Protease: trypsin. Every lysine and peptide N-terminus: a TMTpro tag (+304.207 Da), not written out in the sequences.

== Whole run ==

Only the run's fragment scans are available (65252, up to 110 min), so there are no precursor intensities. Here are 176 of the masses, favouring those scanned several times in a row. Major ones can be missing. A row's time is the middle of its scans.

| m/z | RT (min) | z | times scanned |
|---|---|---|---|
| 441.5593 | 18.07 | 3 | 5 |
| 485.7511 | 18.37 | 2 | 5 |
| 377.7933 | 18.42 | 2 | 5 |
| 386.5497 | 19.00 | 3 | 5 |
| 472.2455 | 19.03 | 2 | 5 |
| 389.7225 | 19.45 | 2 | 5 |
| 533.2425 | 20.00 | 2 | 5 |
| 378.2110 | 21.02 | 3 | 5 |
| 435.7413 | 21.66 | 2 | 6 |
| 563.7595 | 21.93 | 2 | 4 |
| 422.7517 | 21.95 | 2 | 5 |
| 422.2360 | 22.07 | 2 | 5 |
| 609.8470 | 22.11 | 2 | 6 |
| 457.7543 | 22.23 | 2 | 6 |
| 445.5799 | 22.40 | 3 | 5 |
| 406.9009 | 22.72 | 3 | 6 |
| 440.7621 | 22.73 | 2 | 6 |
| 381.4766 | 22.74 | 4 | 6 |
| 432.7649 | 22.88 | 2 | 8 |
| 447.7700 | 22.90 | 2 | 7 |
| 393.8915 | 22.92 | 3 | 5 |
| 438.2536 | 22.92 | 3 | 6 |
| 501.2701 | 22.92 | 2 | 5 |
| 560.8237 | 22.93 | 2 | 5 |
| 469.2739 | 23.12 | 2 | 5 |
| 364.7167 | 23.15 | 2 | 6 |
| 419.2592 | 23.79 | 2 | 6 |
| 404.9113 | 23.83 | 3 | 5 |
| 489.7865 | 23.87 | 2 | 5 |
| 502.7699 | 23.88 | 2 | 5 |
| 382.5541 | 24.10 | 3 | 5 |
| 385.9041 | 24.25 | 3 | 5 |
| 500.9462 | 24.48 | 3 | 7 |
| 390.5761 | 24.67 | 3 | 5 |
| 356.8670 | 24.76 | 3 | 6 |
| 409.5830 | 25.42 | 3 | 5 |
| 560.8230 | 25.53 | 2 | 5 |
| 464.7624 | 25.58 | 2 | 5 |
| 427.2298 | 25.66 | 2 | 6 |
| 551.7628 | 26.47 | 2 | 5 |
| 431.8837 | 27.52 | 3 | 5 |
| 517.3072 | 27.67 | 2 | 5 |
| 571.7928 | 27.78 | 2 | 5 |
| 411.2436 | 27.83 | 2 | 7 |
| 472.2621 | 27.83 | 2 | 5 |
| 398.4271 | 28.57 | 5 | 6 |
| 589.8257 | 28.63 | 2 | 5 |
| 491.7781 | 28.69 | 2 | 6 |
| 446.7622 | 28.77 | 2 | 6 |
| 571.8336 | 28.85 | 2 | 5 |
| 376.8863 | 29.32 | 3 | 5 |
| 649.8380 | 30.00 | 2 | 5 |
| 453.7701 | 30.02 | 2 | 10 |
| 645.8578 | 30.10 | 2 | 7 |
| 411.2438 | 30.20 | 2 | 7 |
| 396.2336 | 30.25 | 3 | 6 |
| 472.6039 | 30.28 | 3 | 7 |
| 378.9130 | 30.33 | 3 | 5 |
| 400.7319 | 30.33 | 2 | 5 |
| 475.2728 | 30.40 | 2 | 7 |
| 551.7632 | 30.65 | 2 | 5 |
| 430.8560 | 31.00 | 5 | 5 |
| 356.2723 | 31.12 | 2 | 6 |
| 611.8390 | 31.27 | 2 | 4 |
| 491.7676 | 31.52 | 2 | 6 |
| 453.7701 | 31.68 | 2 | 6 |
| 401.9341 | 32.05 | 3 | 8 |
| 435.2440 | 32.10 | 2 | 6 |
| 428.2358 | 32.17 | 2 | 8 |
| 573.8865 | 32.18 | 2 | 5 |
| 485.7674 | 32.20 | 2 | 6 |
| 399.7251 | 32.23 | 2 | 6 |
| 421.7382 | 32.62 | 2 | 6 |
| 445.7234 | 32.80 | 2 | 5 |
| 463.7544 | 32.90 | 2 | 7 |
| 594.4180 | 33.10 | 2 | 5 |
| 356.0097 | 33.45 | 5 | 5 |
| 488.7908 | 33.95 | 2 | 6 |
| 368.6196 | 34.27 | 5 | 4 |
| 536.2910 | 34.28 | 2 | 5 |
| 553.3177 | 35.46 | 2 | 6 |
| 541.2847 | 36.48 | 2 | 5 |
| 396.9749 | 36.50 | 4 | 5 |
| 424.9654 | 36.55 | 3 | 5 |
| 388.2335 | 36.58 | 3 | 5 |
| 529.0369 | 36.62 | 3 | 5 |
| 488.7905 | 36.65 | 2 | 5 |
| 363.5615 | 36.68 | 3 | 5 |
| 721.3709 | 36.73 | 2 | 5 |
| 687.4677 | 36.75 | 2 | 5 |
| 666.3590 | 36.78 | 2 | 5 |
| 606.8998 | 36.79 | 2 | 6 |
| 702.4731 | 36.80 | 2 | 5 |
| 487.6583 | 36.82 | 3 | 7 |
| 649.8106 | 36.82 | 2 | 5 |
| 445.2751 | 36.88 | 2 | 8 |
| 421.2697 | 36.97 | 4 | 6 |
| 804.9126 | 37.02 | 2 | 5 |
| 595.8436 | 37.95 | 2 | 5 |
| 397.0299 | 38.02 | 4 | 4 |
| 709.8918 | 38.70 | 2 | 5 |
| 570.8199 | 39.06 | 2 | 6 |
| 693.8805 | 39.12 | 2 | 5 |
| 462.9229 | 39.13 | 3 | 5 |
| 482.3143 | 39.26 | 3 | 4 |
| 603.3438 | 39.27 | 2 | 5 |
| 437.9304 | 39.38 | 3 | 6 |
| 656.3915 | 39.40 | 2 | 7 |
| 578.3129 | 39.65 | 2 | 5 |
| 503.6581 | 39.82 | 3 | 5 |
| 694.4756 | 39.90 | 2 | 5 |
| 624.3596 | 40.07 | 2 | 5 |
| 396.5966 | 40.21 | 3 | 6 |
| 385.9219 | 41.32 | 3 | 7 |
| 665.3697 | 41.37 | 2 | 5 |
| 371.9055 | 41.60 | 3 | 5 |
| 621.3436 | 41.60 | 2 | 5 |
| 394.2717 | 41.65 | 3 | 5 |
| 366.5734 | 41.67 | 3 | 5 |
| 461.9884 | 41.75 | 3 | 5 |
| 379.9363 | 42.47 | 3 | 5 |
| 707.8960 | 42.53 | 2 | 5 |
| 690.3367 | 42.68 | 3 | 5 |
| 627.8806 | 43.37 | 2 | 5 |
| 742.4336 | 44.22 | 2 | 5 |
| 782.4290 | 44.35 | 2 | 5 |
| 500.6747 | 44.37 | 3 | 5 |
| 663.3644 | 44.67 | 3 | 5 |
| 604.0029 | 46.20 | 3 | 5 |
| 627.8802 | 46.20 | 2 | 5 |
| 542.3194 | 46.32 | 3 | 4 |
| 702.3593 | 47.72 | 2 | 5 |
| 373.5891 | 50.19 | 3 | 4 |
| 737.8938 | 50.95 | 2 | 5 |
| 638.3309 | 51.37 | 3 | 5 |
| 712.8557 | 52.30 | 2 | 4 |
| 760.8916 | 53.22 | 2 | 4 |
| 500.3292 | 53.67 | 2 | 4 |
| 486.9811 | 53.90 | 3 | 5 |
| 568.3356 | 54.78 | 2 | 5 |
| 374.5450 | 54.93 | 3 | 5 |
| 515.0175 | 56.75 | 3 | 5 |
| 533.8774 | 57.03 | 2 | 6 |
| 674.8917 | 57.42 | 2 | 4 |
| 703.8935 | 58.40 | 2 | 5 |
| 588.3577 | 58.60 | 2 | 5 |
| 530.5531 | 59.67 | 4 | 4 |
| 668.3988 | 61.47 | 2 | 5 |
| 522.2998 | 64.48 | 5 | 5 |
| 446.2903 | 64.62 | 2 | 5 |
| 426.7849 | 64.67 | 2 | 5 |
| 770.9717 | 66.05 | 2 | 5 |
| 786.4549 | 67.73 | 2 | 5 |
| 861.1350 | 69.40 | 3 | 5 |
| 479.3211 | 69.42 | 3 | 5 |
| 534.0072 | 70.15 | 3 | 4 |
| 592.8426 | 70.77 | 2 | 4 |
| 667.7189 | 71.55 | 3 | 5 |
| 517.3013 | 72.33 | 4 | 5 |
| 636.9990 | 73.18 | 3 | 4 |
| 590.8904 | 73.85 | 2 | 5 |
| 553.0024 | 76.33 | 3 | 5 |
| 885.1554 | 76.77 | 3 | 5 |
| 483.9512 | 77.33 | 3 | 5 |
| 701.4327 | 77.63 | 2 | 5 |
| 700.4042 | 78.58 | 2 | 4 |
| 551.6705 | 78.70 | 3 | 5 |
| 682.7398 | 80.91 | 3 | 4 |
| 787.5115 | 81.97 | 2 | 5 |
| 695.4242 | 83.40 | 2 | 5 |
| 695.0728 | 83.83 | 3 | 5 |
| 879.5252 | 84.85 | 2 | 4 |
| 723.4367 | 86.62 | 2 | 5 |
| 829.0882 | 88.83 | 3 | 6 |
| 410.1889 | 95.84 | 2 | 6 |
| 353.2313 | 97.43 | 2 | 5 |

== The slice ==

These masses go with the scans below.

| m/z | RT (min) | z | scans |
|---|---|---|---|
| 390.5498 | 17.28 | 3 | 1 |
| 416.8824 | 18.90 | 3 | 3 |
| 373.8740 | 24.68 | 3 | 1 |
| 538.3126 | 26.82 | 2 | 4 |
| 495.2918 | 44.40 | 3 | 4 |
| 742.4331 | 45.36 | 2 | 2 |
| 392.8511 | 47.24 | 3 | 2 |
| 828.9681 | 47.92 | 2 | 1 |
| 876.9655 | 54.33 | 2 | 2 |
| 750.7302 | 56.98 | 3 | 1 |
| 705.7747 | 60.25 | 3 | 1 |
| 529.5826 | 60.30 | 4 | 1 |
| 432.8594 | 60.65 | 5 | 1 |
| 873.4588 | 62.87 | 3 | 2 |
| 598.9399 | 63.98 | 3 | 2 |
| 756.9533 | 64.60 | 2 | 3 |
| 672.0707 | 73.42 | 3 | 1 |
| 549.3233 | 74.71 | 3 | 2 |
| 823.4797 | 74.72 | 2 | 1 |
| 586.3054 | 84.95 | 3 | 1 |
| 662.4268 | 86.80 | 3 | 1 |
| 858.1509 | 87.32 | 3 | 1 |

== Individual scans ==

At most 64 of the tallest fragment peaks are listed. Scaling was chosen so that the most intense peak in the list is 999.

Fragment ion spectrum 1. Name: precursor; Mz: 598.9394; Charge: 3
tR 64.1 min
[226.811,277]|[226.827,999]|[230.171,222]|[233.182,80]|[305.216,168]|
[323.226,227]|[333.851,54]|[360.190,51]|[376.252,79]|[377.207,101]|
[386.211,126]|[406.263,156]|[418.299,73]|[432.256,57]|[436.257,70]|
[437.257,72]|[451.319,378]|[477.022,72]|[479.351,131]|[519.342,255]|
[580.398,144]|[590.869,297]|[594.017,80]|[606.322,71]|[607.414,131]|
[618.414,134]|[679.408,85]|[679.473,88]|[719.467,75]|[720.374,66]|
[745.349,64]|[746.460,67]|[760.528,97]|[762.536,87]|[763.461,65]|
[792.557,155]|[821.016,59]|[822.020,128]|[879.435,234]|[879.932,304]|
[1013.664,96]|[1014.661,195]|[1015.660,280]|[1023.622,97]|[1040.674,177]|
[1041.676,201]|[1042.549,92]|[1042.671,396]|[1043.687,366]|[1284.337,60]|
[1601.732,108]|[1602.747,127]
Ranked matches: unassigned

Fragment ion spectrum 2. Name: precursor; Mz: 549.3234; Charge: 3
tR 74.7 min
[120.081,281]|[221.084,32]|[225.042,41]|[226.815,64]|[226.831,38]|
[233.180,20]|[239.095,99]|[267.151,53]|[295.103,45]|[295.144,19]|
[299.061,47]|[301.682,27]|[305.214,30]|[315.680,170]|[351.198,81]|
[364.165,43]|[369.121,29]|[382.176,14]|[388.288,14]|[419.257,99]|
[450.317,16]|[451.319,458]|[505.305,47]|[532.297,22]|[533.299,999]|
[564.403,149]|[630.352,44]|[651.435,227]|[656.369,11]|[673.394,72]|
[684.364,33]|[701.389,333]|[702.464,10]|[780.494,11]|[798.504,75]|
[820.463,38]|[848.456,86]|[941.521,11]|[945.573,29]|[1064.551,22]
Ranked matches: {"NNPAFFSIK": 0.99}
Annotated peaks: 533.299 b2, 451.319 y1, 701.389 b4, 120.081 F immonium, 651.435 y3, 564.403 y2, 419.257 b1, 848.456 b5, 798.504 y4, 673.394 a4, 267.151 int FF-CO, 505.305 a2, 630.352 b3, 364.165 int FFS-H2O, 820.463 a5, 684.364 b4-NH3, 305.214 cleaved tag, 945.573 y5, 1064.551 b7-H2O, 295.144 int FF, 382.176 int FFS, 780.494 y4-H2O

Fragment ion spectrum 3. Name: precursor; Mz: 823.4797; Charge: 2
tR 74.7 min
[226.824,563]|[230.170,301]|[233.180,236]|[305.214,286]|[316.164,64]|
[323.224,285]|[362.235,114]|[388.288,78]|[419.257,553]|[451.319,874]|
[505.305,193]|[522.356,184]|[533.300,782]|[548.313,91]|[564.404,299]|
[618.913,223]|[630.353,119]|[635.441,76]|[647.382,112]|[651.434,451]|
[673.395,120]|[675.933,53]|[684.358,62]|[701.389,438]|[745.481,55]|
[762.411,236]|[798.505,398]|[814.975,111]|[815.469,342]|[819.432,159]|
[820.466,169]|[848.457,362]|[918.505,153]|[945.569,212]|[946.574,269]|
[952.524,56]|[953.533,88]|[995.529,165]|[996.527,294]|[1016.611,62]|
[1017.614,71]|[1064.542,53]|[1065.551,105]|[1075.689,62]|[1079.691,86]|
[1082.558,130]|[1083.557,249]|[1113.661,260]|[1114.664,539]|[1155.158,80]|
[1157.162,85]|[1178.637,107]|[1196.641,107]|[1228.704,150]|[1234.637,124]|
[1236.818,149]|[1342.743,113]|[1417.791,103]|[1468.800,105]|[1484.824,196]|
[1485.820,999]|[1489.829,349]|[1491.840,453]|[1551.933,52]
The same neutral mass as scan 2, at another charge and at about the same time. Shared peaks include that scan's b3, b4, b5, y1, y2, y3, y4 and y5.
Ranked matches: {"NNPAFFSIK": 0.99}
Annotated peaks: 451.319 y1, 533.300 b2, 419.257 b1, 651.434 y3, 701.389 b4, 798.505 y4, 848.457 b5, 564.404 y2, 305.214 cleaved tag, 1113.661 y7, 945.569 y5, 505.305 a2, 820.466 a5, 995.529 b6, 1082.558 b7, 673.395 a4, 630.353 b3, 814.975 parent-NH3(2+), 1017.614 y6 M+1, 316.164 int PAF, 684.358 b4-NH3, 1016.611 y6, 1064.542 b7-H2O

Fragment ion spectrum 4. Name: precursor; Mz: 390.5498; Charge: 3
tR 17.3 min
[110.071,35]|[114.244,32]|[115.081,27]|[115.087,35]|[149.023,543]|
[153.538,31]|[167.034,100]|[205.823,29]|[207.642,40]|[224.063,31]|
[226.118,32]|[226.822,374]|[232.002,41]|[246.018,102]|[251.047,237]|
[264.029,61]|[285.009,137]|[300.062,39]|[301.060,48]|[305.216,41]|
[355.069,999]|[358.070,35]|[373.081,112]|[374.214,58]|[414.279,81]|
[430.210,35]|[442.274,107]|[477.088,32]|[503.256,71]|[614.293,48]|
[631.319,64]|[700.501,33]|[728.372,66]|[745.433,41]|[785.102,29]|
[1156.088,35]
Ranked matches: {"HPQEGAAR": 0.90}
Annotated peaks: 442.274 b1, 414.279 a1, 503.256 y5, 728.372 y7, 631.319 y6, 374.214 y4, 614.293 y6-NH3, 305.216 cleaved tag, 110.071 H immonium

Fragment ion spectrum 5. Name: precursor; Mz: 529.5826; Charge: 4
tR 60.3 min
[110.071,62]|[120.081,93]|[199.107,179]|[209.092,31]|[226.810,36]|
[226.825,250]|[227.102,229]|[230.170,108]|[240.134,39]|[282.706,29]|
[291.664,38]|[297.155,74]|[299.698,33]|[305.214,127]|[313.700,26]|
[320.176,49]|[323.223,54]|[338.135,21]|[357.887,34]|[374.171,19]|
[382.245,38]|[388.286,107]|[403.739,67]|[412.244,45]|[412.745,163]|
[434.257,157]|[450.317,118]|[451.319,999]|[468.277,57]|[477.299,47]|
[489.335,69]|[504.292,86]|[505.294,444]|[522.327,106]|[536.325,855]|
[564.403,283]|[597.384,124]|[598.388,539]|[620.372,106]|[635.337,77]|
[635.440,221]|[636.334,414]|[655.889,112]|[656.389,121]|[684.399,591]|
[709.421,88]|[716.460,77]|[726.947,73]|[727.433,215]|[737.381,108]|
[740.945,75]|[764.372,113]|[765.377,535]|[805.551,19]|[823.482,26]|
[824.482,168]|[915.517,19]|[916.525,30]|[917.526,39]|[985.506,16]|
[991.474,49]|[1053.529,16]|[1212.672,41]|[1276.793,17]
Ranked matches: {"YNGKPAAGIAIK": 0.99}
Annotated peaks: 451.319 y1, 536.325 b4(2+), 684.399 b8(2+), 564.403 y2, 635.440 y3, 824.482 b11-NH3(2+), 305.214 cleaved tag, 656.389 b7(2+) M+1, 655.889 b7(2+), 620.372 b6(2+), 740.945 b9(2+), 297.155 int PAAG, 468.277 b1, 240.134 int PAA, 282.706 y2(2+), 805.551 y5

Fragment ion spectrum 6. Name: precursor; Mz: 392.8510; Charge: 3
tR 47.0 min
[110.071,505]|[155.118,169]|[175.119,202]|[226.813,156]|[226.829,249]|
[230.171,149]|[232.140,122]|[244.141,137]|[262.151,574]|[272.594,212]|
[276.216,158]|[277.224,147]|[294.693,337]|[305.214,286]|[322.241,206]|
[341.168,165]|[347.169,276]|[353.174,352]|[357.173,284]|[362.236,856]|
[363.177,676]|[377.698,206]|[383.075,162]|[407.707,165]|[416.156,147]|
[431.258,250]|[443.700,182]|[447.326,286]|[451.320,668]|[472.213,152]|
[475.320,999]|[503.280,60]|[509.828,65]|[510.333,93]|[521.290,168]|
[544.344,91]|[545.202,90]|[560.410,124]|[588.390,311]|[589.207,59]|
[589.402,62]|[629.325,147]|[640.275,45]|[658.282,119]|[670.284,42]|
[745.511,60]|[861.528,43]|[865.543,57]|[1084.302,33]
Ranked matches: no confident match

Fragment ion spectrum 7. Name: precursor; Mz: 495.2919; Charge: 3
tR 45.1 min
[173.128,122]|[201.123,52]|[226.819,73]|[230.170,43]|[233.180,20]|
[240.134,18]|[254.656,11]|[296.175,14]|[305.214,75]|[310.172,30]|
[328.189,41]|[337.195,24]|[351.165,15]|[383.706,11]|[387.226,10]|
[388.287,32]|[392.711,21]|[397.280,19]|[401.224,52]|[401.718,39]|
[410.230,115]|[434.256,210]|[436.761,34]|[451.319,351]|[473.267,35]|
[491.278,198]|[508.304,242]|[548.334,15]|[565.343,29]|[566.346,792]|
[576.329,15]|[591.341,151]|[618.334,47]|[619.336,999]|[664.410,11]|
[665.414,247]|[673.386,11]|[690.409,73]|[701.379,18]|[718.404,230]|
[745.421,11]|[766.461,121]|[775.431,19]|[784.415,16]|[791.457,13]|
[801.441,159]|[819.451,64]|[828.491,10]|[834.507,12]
Ranked matches: {"EGQVTVDK": 0.99}
Annotated peaks: 619.336 b3, 566.346 y2, 451.319 y1, 665.414 y3, 718.404 b4, 434.256 b1, 491.278 b2, 801.441 b5-H2O, 591.341 a3, 173.128 int VT-CO, 766.461 y4, 305.214 cleaved tag, 690.409 a4, 819.451 b5, 201.123 int VT, 473.267 b2-H2O, 701.379 b4-NH3, 548.334 y2-H2O, 791.457 a5

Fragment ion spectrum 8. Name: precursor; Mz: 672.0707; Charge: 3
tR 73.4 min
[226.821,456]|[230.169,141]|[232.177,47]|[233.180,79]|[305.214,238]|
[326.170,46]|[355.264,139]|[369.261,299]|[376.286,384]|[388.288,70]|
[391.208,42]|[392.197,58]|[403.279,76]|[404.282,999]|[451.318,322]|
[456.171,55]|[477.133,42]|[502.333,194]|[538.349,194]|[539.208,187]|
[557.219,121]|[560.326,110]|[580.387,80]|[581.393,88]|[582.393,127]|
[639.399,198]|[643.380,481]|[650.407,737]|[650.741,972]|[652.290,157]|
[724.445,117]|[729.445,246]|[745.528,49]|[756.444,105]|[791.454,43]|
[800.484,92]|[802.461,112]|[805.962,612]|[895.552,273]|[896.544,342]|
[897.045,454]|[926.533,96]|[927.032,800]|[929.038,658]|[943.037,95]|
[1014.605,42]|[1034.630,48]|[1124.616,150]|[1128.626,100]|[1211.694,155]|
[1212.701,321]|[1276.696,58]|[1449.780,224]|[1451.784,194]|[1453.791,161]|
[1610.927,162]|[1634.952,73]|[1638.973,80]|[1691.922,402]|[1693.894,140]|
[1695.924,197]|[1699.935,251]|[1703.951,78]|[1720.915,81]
Ranked matches: {"VPLDAYRPTFVK": 0.85}
Annotated peaks: 404.282 b1, 805.962 y11(2+), 643.380 y8(2+), 376.286 a1, 451.318 y1, 895.552 y5, 729.445 b4, 305.214 cleaved tag, 1610.927 y11, 560.326 b7(2+), 800.484 b5, 1034.630 y6-NH3, 326.170 int PLD, 391.208 int AYR

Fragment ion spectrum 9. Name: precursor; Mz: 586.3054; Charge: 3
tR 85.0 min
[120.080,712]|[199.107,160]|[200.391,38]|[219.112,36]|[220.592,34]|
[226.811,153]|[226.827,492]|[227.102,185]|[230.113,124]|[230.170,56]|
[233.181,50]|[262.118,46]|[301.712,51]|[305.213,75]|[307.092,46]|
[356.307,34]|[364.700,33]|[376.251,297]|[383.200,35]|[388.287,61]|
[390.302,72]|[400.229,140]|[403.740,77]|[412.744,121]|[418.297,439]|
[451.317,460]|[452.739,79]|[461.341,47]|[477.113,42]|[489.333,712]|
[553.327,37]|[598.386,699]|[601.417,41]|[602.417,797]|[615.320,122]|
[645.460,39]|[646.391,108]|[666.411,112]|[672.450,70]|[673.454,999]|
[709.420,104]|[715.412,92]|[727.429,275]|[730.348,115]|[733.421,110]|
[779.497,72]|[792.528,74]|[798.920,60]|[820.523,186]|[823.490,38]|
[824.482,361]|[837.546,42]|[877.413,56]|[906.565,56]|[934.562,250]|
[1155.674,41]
Ranked matches: {"LPMSFFDNTPAGR": 0.95}
Annotated peaks: 120.080 F immonium, 418.297 b1, 400.229 y4, 615.320 y6, 730.348 y7, 733.421 b4, 646.391 b3, 715.412 b4-H2O, 305.213 cleaved tag, 390.302 a1, 877.413 y8, 383.200 y4-NH3

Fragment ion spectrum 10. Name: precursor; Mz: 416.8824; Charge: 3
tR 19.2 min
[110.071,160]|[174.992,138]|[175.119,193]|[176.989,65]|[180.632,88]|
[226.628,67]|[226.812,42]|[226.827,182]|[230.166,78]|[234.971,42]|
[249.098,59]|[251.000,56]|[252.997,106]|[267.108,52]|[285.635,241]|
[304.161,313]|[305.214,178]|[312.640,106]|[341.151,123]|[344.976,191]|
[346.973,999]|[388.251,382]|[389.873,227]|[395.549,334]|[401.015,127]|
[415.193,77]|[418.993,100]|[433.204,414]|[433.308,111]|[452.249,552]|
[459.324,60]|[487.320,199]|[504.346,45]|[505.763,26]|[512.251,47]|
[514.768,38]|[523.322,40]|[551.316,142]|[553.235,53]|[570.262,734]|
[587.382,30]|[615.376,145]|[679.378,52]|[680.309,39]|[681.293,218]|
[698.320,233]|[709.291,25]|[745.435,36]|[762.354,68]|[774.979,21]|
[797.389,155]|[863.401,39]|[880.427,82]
Ranked matches: {"M[Oxidation]VQHEER": 0.99}
Annotated peaks: 570.262 y4, 452.249 b1, 433.204 y3, 395.549 parent-CH4SO(3+), 304.161 y2, 285.635 y4(2+), 698.320 y5, 681.293 y5-NH3, 487.320 b2-CH4SO, 175.119 y1, 305.214 cleaved tag, 110.071 H immonium, 797.389 y6, 615.376 b3-CH4SO, 551.316 b2, 341.151 y5-NH3(2+), 415.193 y3-H2O, 249.098 int HE-H2O, 553.235 y4-NH3, 267.108 int HE, 679.378 b3, 523.322 a2, 680.309 y5-H2O

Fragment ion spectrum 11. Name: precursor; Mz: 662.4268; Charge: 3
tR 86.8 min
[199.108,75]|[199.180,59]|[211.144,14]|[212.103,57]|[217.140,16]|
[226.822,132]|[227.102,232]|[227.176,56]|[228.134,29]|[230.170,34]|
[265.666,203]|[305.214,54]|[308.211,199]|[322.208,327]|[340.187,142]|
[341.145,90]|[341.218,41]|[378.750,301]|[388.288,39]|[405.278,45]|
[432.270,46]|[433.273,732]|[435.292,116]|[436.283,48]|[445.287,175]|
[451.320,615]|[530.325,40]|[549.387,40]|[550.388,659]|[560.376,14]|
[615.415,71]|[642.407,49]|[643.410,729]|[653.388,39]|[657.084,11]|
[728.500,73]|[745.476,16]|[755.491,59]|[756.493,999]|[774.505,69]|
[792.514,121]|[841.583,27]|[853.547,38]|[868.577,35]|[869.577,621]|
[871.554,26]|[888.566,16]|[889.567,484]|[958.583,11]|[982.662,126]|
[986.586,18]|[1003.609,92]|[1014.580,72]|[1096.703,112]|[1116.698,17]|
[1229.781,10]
Ranked matches: {"QPLILINPEIVK": 0.99}
Annotated peaks: 756.493 b4, 433.273 b1, 643.410 b3, 550.388 y2, 869.577 b5, 451.320 y1, 889.567 y5, 227.102 int PE, 445.287 y5(2+), 340.187 int PEI, 982.662 b6, 792.514 y4, 1096.703 b7, 1003.609 y6, 341.145 int NPE, 199.108 int PE-CO, 728.500 a4, 615.415 a3, 774.505 y4-H2O, 199.180 int LI-CO, 212.103 int NP, 227.176 int LI, 305.214 cleaved tag, 436.283 y5-H2O(2+), 405.278 a1, 341.218 int LIN, 530.325 b2, 228.134 int IN, 841.583 a5, 871.554 y5-H2O, 986.586 y6-NH3, 1116.698 y7, 211.144 int PL, 1229.781 y8

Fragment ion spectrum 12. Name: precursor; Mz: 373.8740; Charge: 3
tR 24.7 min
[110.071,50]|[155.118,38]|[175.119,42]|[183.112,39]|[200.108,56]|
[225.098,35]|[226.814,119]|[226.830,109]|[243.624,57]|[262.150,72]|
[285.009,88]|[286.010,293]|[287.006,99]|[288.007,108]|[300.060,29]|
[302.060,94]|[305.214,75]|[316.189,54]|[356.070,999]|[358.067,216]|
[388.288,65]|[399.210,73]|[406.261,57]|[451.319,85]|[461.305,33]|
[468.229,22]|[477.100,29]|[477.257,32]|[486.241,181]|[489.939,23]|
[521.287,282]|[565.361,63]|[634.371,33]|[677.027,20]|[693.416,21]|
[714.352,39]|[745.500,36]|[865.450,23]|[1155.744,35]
Ranked matches: {"TDLSHSR": 0.99}
Annotated peaks: 521.287 b2, 486.241 y4, 305.214 cleaved tag, 399.210 y3, 262.150 y2, 406.261 b1, 243.624 y4(2+), 200.108 y3(2+), 110.071 H immonium, 175.119 y1, 714.352 y6, 634.371 b3, 468.229 y4-H2O

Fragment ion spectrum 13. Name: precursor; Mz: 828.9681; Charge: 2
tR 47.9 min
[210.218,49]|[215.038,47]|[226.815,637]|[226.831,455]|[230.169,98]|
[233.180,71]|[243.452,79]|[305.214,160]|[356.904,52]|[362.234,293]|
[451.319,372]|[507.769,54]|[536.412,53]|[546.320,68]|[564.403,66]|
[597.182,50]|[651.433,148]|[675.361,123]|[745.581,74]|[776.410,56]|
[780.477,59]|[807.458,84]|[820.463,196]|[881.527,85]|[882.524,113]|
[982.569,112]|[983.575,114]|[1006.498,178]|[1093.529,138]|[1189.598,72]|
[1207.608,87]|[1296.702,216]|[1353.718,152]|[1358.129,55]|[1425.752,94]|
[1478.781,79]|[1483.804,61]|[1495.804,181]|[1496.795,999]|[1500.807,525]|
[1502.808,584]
Ranked matches: {"GPSETTESLK": 0.99}
Annotated peaks: 451.319 y1, 362.234 b1, 1006.498 b7, 305.214 cleaved tag, 651.433 y3, 1093.529 b8, 675.361 b4, 983.575 y6 M+1, 982.569 y6, 881.527 y5, 546.320 b3, 564.403 y2, 780.477 y4, 776.410 b5

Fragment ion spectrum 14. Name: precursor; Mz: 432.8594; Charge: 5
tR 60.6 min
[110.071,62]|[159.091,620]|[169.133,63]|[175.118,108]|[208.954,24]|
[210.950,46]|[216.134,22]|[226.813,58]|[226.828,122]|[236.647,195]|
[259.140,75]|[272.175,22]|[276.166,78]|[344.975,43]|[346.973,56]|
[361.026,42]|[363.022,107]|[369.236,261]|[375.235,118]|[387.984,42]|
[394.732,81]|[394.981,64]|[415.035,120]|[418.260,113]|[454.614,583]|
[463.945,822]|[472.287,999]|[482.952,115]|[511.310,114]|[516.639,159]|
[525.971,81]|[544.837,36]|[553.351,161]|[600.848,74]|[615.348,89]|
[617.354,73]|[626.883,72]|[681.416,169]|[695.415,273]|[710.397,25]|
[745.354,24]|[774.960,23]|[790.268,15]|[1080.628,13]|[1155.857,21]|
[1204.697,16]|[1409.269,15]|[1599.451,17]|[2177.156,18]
Ranked matches: {"KRPDFHWIPVTR": 0.99}
Annotated peaks: 472.287 y4, 463.945 b6(3+), 159.091 W immonium, 695.415 b6(2+), 369.236 b4(3+), 236.647 y4(2+), 553.351 b4(2+), 375.235 y3, 418.260 b5(3+), 175.118 y1, 525.971 b7(3+), 276.166 y2, 259.140 y2-NH3, 626.883 b5(2+), 110.071 H immonium, 544.837 b4-NH3(2+), 1080.628 parent(2+)

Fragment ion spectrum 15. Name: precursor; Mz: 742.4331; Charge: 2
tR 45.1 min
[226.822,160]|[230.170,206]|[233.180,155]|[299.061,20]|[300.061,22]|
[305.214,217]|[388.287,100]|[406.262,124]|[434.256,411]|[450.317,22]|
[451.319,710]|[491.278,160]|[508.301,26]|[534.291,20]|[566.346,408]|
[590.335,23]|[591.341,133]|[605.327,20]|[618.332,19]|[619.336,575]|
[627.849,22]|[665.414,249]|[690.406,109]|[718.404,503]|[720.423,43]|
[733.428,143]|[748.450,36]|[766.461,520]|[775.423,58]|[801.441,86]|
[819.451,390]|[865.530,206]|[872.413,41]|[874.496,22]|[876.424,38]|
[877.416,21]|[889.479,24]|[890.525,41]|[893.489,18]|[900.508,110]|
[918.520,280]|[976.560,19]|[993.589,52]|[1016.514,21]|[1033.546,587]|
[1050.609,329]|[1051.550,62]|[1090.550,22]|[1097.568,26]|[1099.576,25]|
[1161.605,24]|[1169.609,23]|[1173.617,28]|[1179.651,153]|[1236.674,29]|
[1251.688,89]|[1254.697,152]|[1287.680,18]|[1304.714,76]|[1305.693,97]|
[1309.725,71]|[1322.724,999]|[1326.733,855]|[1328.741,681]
Same neutral mass as scan 7, at another charge and at about the same time. Recurring here: that scan's b2, b3, b4, b5, y1, y2, y3 and y4.
Ranked matches: {"EGQVTVDK": 0.99}
Annotated peaks: 451.319 y1, 1033.546 b7, 619.336 b3, 766.461 y4, 718.404 b4, 434.256 b1, 566.346 y2, 819.451 b5, 1050.609 y7, 918.520 b6, 665.414 y3, 305.214 cleaved tag, 865.530 y5, 491.278 b2, 733.428 parent-H2O(2+), 591.341 a3, 406.262 a1, 900.508 b6-H2O, 690.406 a4, 801.441 b5-H2O, 993.589 y6, 890.525 a6, 748.450 y4-H2O, 1016.514 b7-NH3, 976.560 y6-NH3

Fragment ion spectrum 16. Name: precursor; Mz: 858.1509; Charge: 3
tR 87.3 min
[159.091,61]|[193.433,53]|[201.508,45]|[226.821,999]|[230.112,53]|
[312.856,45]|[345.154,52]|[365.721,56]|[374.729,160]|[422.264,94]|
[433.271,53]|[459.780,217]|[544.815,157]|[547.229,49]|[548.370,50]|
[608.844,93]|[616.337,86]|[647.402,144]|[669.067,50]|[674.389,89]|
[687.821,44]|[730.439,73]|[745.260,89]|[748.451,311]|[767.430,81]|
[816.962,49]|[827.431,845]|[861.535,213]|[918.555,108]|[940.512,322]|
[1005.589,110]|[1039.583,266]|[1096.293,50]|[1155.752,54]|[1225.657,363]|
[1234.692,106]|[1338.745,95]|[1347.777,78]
Ranked matches: {"QTLTIGSTQIWVLPNPSGLSR": 0.99}
Annotated peaks: 827.431 y8, 1225.657 y11, 940.512 y9, 748.451 b4, 1039.583 y10, 861.535 b5, 647.402 b3, 1005.589 b7, 918.555 b6, 1234.692 b9, 1338.745 y12, 616.337 y6, 1347.777 b10, 730.439 b4-H2O, 159.091 W immonium, 433.271 b1, 230.112 int TQ

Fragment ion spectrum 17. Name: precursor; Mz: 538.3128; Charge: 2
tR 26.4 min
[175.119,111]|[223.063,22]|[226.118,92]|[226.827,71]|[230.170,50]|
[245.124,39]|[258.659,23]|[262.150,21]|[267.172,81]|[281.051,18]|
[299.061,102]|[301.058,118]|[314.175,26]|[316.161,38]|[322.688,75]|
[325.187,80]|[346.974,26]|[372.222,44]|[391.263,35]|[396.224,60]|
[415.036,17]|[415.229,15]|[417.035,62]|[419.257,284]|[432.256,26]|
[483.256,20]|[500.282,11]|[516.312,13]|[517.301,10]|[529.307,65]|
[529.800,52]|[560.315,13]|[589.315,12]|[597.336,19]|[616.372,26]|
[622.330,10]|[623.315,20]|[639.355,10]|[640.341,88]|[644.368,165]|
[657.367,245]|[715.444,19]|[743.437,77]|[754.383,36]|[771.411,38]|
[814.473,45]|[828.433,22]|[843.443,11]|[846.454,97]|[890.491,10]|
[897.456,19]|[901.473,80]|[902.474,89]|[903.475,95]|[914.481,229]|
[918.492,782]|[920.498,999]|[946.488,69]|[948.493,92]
Ranked matches: {"NPQVASR": 0.99}
Annotated peaks: 419.257 b1, 657.367 y6, 644.368 b3, 175.119 y1, 640.341 y6-NH3, 325.187 int PQV, 743.437 b4, 529.307 parent-H2O(2+), 396.224 int PQVA, 529.800 parent-NH3(2+), 814.473 b5, 245.124 y2-NH3, 316.161 y3-NH3, 391.263 a1, 432.256 y4, 616.372 a3, 262.150 y2, 483.256 int PQVAS, 715.444 a4, 415.229 y4-NH3, 560.315 y5, 516.312 b2, 639.355 y6-H2O

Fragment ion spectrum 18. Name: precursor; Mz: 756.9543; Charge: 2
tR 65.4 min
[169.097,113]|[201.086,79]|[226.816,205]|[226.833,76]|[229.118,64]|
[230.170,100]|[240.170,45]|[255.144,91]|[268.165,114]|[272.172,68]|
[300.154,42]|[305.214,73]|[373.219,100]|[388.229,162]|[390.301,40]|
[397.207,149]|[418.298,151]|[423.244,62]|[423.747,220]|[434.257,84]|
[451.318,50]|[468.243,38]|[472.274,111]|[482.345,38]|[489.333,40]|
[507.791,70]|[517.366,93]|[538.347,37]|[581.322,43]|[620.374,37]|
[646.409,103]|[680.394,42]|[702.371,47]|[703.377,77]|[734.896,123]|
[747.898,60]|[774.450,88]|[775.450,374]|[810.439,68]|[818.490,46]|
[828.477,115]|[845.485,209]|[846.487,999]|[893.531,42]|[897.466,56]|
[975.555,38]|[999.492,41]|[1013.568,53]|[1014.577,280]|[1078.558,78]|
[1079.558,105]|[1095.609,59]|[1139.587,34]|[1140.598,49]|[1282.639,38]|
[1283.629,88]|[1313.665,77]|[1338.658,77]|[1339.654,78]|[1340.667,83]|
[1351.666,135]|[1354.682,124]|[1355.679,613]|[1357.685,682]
Ranked matches: {"LAMGLNASK": 0.90}
Annotated peaks: 418.298 b1, 305.214 cleaved tag, 1095.609 y8, 451.318 y1, 893.531 y6, 489.333 b2, 390.301 a1, 975.555 b7, 620.374 b3, 538.347 y2

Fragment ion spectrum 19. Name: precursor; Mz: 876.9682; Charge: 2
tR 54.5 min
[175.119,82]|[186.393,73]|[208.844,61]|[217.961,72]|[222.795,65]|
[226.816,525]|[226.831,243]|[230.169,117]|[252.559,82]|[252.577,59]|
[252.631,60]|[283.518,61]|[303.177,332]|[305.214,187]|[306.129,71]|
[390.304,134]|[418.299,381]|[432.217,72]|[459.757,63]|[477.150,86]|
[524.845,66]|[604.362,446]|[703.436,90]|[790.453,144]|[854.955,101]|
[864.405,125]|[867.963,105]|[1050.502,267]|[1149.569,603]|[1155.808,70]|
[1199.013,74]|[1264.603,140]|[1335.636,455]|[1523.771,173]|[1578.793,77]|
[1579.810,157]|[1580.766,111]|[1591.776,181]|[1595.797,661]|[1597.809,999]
Ranked matches: {"IADVSVTTTEEQR": 0.99}
Annotated peaks: 1149.569 y10, 1335.636 y12, 604.362 b3, 418.299 b1, 303.177 y2, 1050.502 y9, 305.214 cleaved tag, 790.453 b5, 1264.603 y11, 390.304 a1, 864.405 y7, 867.963 parent-H2O(2+), 703.436 b4, 175.119 y1, 432.217 y3

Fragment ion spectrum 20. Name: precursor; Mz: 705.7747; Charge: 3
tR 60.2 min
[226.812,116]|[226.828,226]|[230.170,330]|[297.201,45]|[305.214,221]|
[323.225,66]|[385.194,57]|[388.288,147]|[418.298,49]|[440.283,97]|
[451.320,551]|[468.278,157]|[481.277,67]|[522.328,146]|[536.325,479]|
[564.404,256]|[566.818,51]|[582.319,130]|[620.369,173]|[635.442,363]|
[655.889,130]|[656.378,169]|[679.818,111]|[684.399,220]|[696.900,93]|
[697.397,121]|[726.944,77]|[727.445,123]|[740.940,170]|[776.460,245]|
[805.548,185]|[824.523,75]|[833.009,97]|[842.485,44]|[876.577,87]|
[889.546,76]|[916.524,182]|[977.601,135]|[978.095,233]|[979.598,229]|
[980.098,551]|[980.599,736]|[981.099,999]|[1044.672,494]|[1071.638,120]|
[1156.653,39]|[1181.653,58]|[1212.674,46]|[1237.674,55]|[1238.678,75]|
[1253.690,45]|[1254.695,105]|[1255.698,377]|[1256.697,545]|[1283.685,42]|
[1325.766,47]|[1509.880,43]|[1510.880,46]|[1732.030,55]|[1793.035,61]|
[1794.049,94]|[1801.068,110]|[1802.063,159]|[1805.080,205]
Same neutral mass as scan 5, at another charge and at about the same time. Shared peaks include that scan's b6(2+), b7(2+), b8(2+), b9(2+), y1, y2, y3 and y5.
Ranked matches: {"YNGKPAAGIAIK": 0.99}
Annotated peaks: 451.320 y1, 1044.672 y8, 536.325 b4(2+), 635.442 y3, 564.404 y2, 776.460 b10(2+), 305.214 cleaved tag, 684.399 b8(2+), 805.548 y5, 620.369 b6(2+), 740.940 b9(2+), 468.278 b1, 582.319 b2, 655.889 b7(2+), 1071.638 b4, 440.283 a1, 833.009 b11(2+), 876.577 y6, 824.523 y11(2+), 481.277 int PAAGIA

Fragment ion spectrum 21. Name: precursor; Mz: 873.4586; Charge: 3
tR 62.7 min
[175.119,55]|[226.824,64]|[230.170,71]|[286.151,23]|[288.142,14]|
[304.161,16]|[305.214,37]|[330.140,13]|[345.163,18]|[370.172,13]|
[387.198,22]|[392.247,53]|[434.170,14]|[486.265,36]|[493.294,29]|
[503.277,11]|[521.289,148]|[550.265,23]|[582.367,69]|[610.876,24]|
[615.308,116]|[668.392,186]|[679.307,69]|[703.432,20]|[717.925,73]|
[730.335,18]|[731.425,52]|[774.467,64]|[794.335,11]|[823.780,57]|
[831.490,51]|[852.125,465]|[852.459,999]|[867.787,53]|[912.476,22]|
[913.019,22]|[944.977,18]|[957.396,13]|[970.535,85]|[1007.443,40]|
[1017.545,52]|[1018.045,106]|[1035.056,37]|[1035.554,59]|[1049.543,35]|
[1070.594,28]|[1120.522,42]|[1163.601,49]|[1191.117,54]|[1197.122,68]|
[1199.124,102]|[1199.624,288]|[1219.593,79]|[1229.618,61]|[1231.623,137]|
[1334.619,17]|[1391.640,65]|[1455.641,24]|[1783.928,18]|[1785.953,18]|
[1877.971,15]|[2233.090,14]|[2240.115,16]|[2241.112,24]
Ranked matches: {"SEPIKGDVLNYDEVM[Oxidation]ER": 0.99}
Annotated peaks: 852.459 parent-CH4SO(3+) M+1, 852.125 parent-CH4SO(3+), 668.392 b7(2+), 521.289 b2, 615.308 y5-CH4SO, 1018.045 y15-CH4SO(2+) M+1, 970.535 b12(2+), 1219.593 y10-CH4SO, 717.925 b8(2+), 582.367 b5(2+), 679.307 y5, 1391.640 y12-CH4SO, 774.467 b9(2+), 1035.554 b13(2+) M+1, 175.119 y1, 392.247 b1, 867.787 parent-NH3(3+), 731.425 b4, 1017.545 y15-CH4SO(2+), 831.490 b10(2+), 1120.522 y9-CH4SO, 1007.443 y8-CH4SO, 1035.056 b13(2+), 305.214 cleaved tag, 486.265 y4-CH4SO, 1049.543 y15(2+), 493.294 a2, 1455.641 y12, 610.876 b6(2+), 286.151 y2-H2O, 550.265 y4, 387.198 y3-CH4SO, 913.019 b11(2+), 703.432 a4, 730.335 y6-CH4SO, 1334.619 y11-CH4SO, 304.161 y2, 434.170 y3-NH3, 957.396 y7, 503.277 b2-H2O, 794.335 y6

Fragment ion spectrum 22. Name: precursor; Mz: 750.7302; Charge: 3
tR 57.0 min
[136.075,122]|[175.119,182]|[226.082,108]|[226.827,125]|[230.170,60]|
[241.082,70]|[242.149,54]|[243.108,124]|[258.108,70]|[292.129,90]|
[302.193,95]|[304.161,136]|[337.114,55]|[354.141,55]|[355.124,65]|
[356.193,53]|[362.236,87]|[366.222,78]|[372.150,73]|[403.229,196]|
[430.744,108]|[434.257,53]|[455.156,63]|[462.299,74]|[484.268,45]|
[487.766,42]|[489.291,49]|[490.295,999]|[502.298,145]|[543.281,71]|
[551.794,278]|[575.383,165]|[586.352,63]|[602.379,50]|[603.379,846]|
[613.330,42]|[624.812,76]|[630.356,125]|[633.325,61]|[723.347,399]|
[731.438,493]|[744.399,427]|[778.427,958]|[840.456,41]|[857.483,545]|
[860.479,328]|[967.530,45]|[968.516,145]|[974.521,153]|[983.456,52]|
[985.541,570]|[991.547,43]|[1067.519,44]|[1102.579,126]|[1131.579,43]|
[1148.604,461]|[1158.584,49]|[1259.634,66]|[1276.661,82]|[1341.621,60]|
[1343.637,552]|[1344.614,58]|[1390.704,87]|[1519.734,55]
Ranked matches: {"GQIQENQYQLNQVVER": 0.99}
Annotated peaks: 490.295 b2, 603.379 b3, 985.541 y8, 857.483 y7, 731.438 b4, 1148.604 y9, 744.399 y6, 860.479 b5, 403.229 y3, 175.119 y1, 575.383 a3, 974.521 b6, 502.298 y4, 968.516 y8-NH3, 304.161 y2, 1102.579 b7, 630.356 y5, 243.108 int NQ, 136.075 Y immonium, 292.129 int QY, 1390.704 y11, 362.236 b1, 1276.661 y10, 462.299 a2, 372.150 int QEN, 258.108 int QE, 1259.634 y10-NH3, 586.352 b3-NH3, 354.141 int QEN-H2O, 242.149 int QI, 356.193 int QLN, 967.530 y8-H2O, 484.268 y8-H2O(2+), 1131.579 y9-NH3, 613.330 y5-NH3, 840.456 y7-NH3

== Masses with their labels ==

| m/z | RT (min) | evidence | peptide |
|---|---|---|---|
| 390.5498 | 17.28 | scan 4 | HPQEGAAR |
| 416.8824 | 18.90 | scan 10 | M[Oxidation]VQHEER |
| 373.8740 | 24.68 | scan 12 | TDLSHSR |
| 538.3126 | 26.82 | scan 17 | NPQVASR |
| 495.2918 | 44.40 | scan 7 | EGQVTVDK |
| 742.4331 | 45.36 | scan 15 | EGQVTVDK |
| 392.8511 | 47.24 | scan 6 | unlabelled |
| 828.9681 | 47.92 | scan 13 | GPSETTESLK |
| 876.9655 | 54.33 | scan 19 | IADVSVTTTEEQR |
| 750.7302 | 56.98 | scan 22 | GQIQENQYQLNQVVER |
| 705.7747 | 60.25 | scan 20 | YNGKPAAGIAIK |
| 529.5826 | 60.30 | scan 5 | YNGKPAAGIAIK |
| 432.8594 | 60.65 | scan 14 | KRPDFHWIPVTR |
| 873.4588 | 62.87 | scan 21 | SEPIKGDVLNYDEVM[Oxidation]ER |
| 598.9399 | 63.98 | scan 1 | unlabelled |
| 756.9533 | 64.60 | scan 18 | LAMGLNASK |
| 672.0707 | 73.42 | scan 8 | VPLDAYRPTFVK |
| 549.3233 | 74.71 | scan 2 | NNPAFFSIK |
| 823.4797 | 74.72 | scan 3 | NNPAFFSIK |
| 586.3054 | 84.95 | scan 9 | LPMSFFDNTPAGR |
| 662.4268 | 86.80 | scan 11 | QPLILINPEIVK |
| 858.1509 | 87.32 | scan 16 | QTLTIGSTQIWVLPNPSGLSR |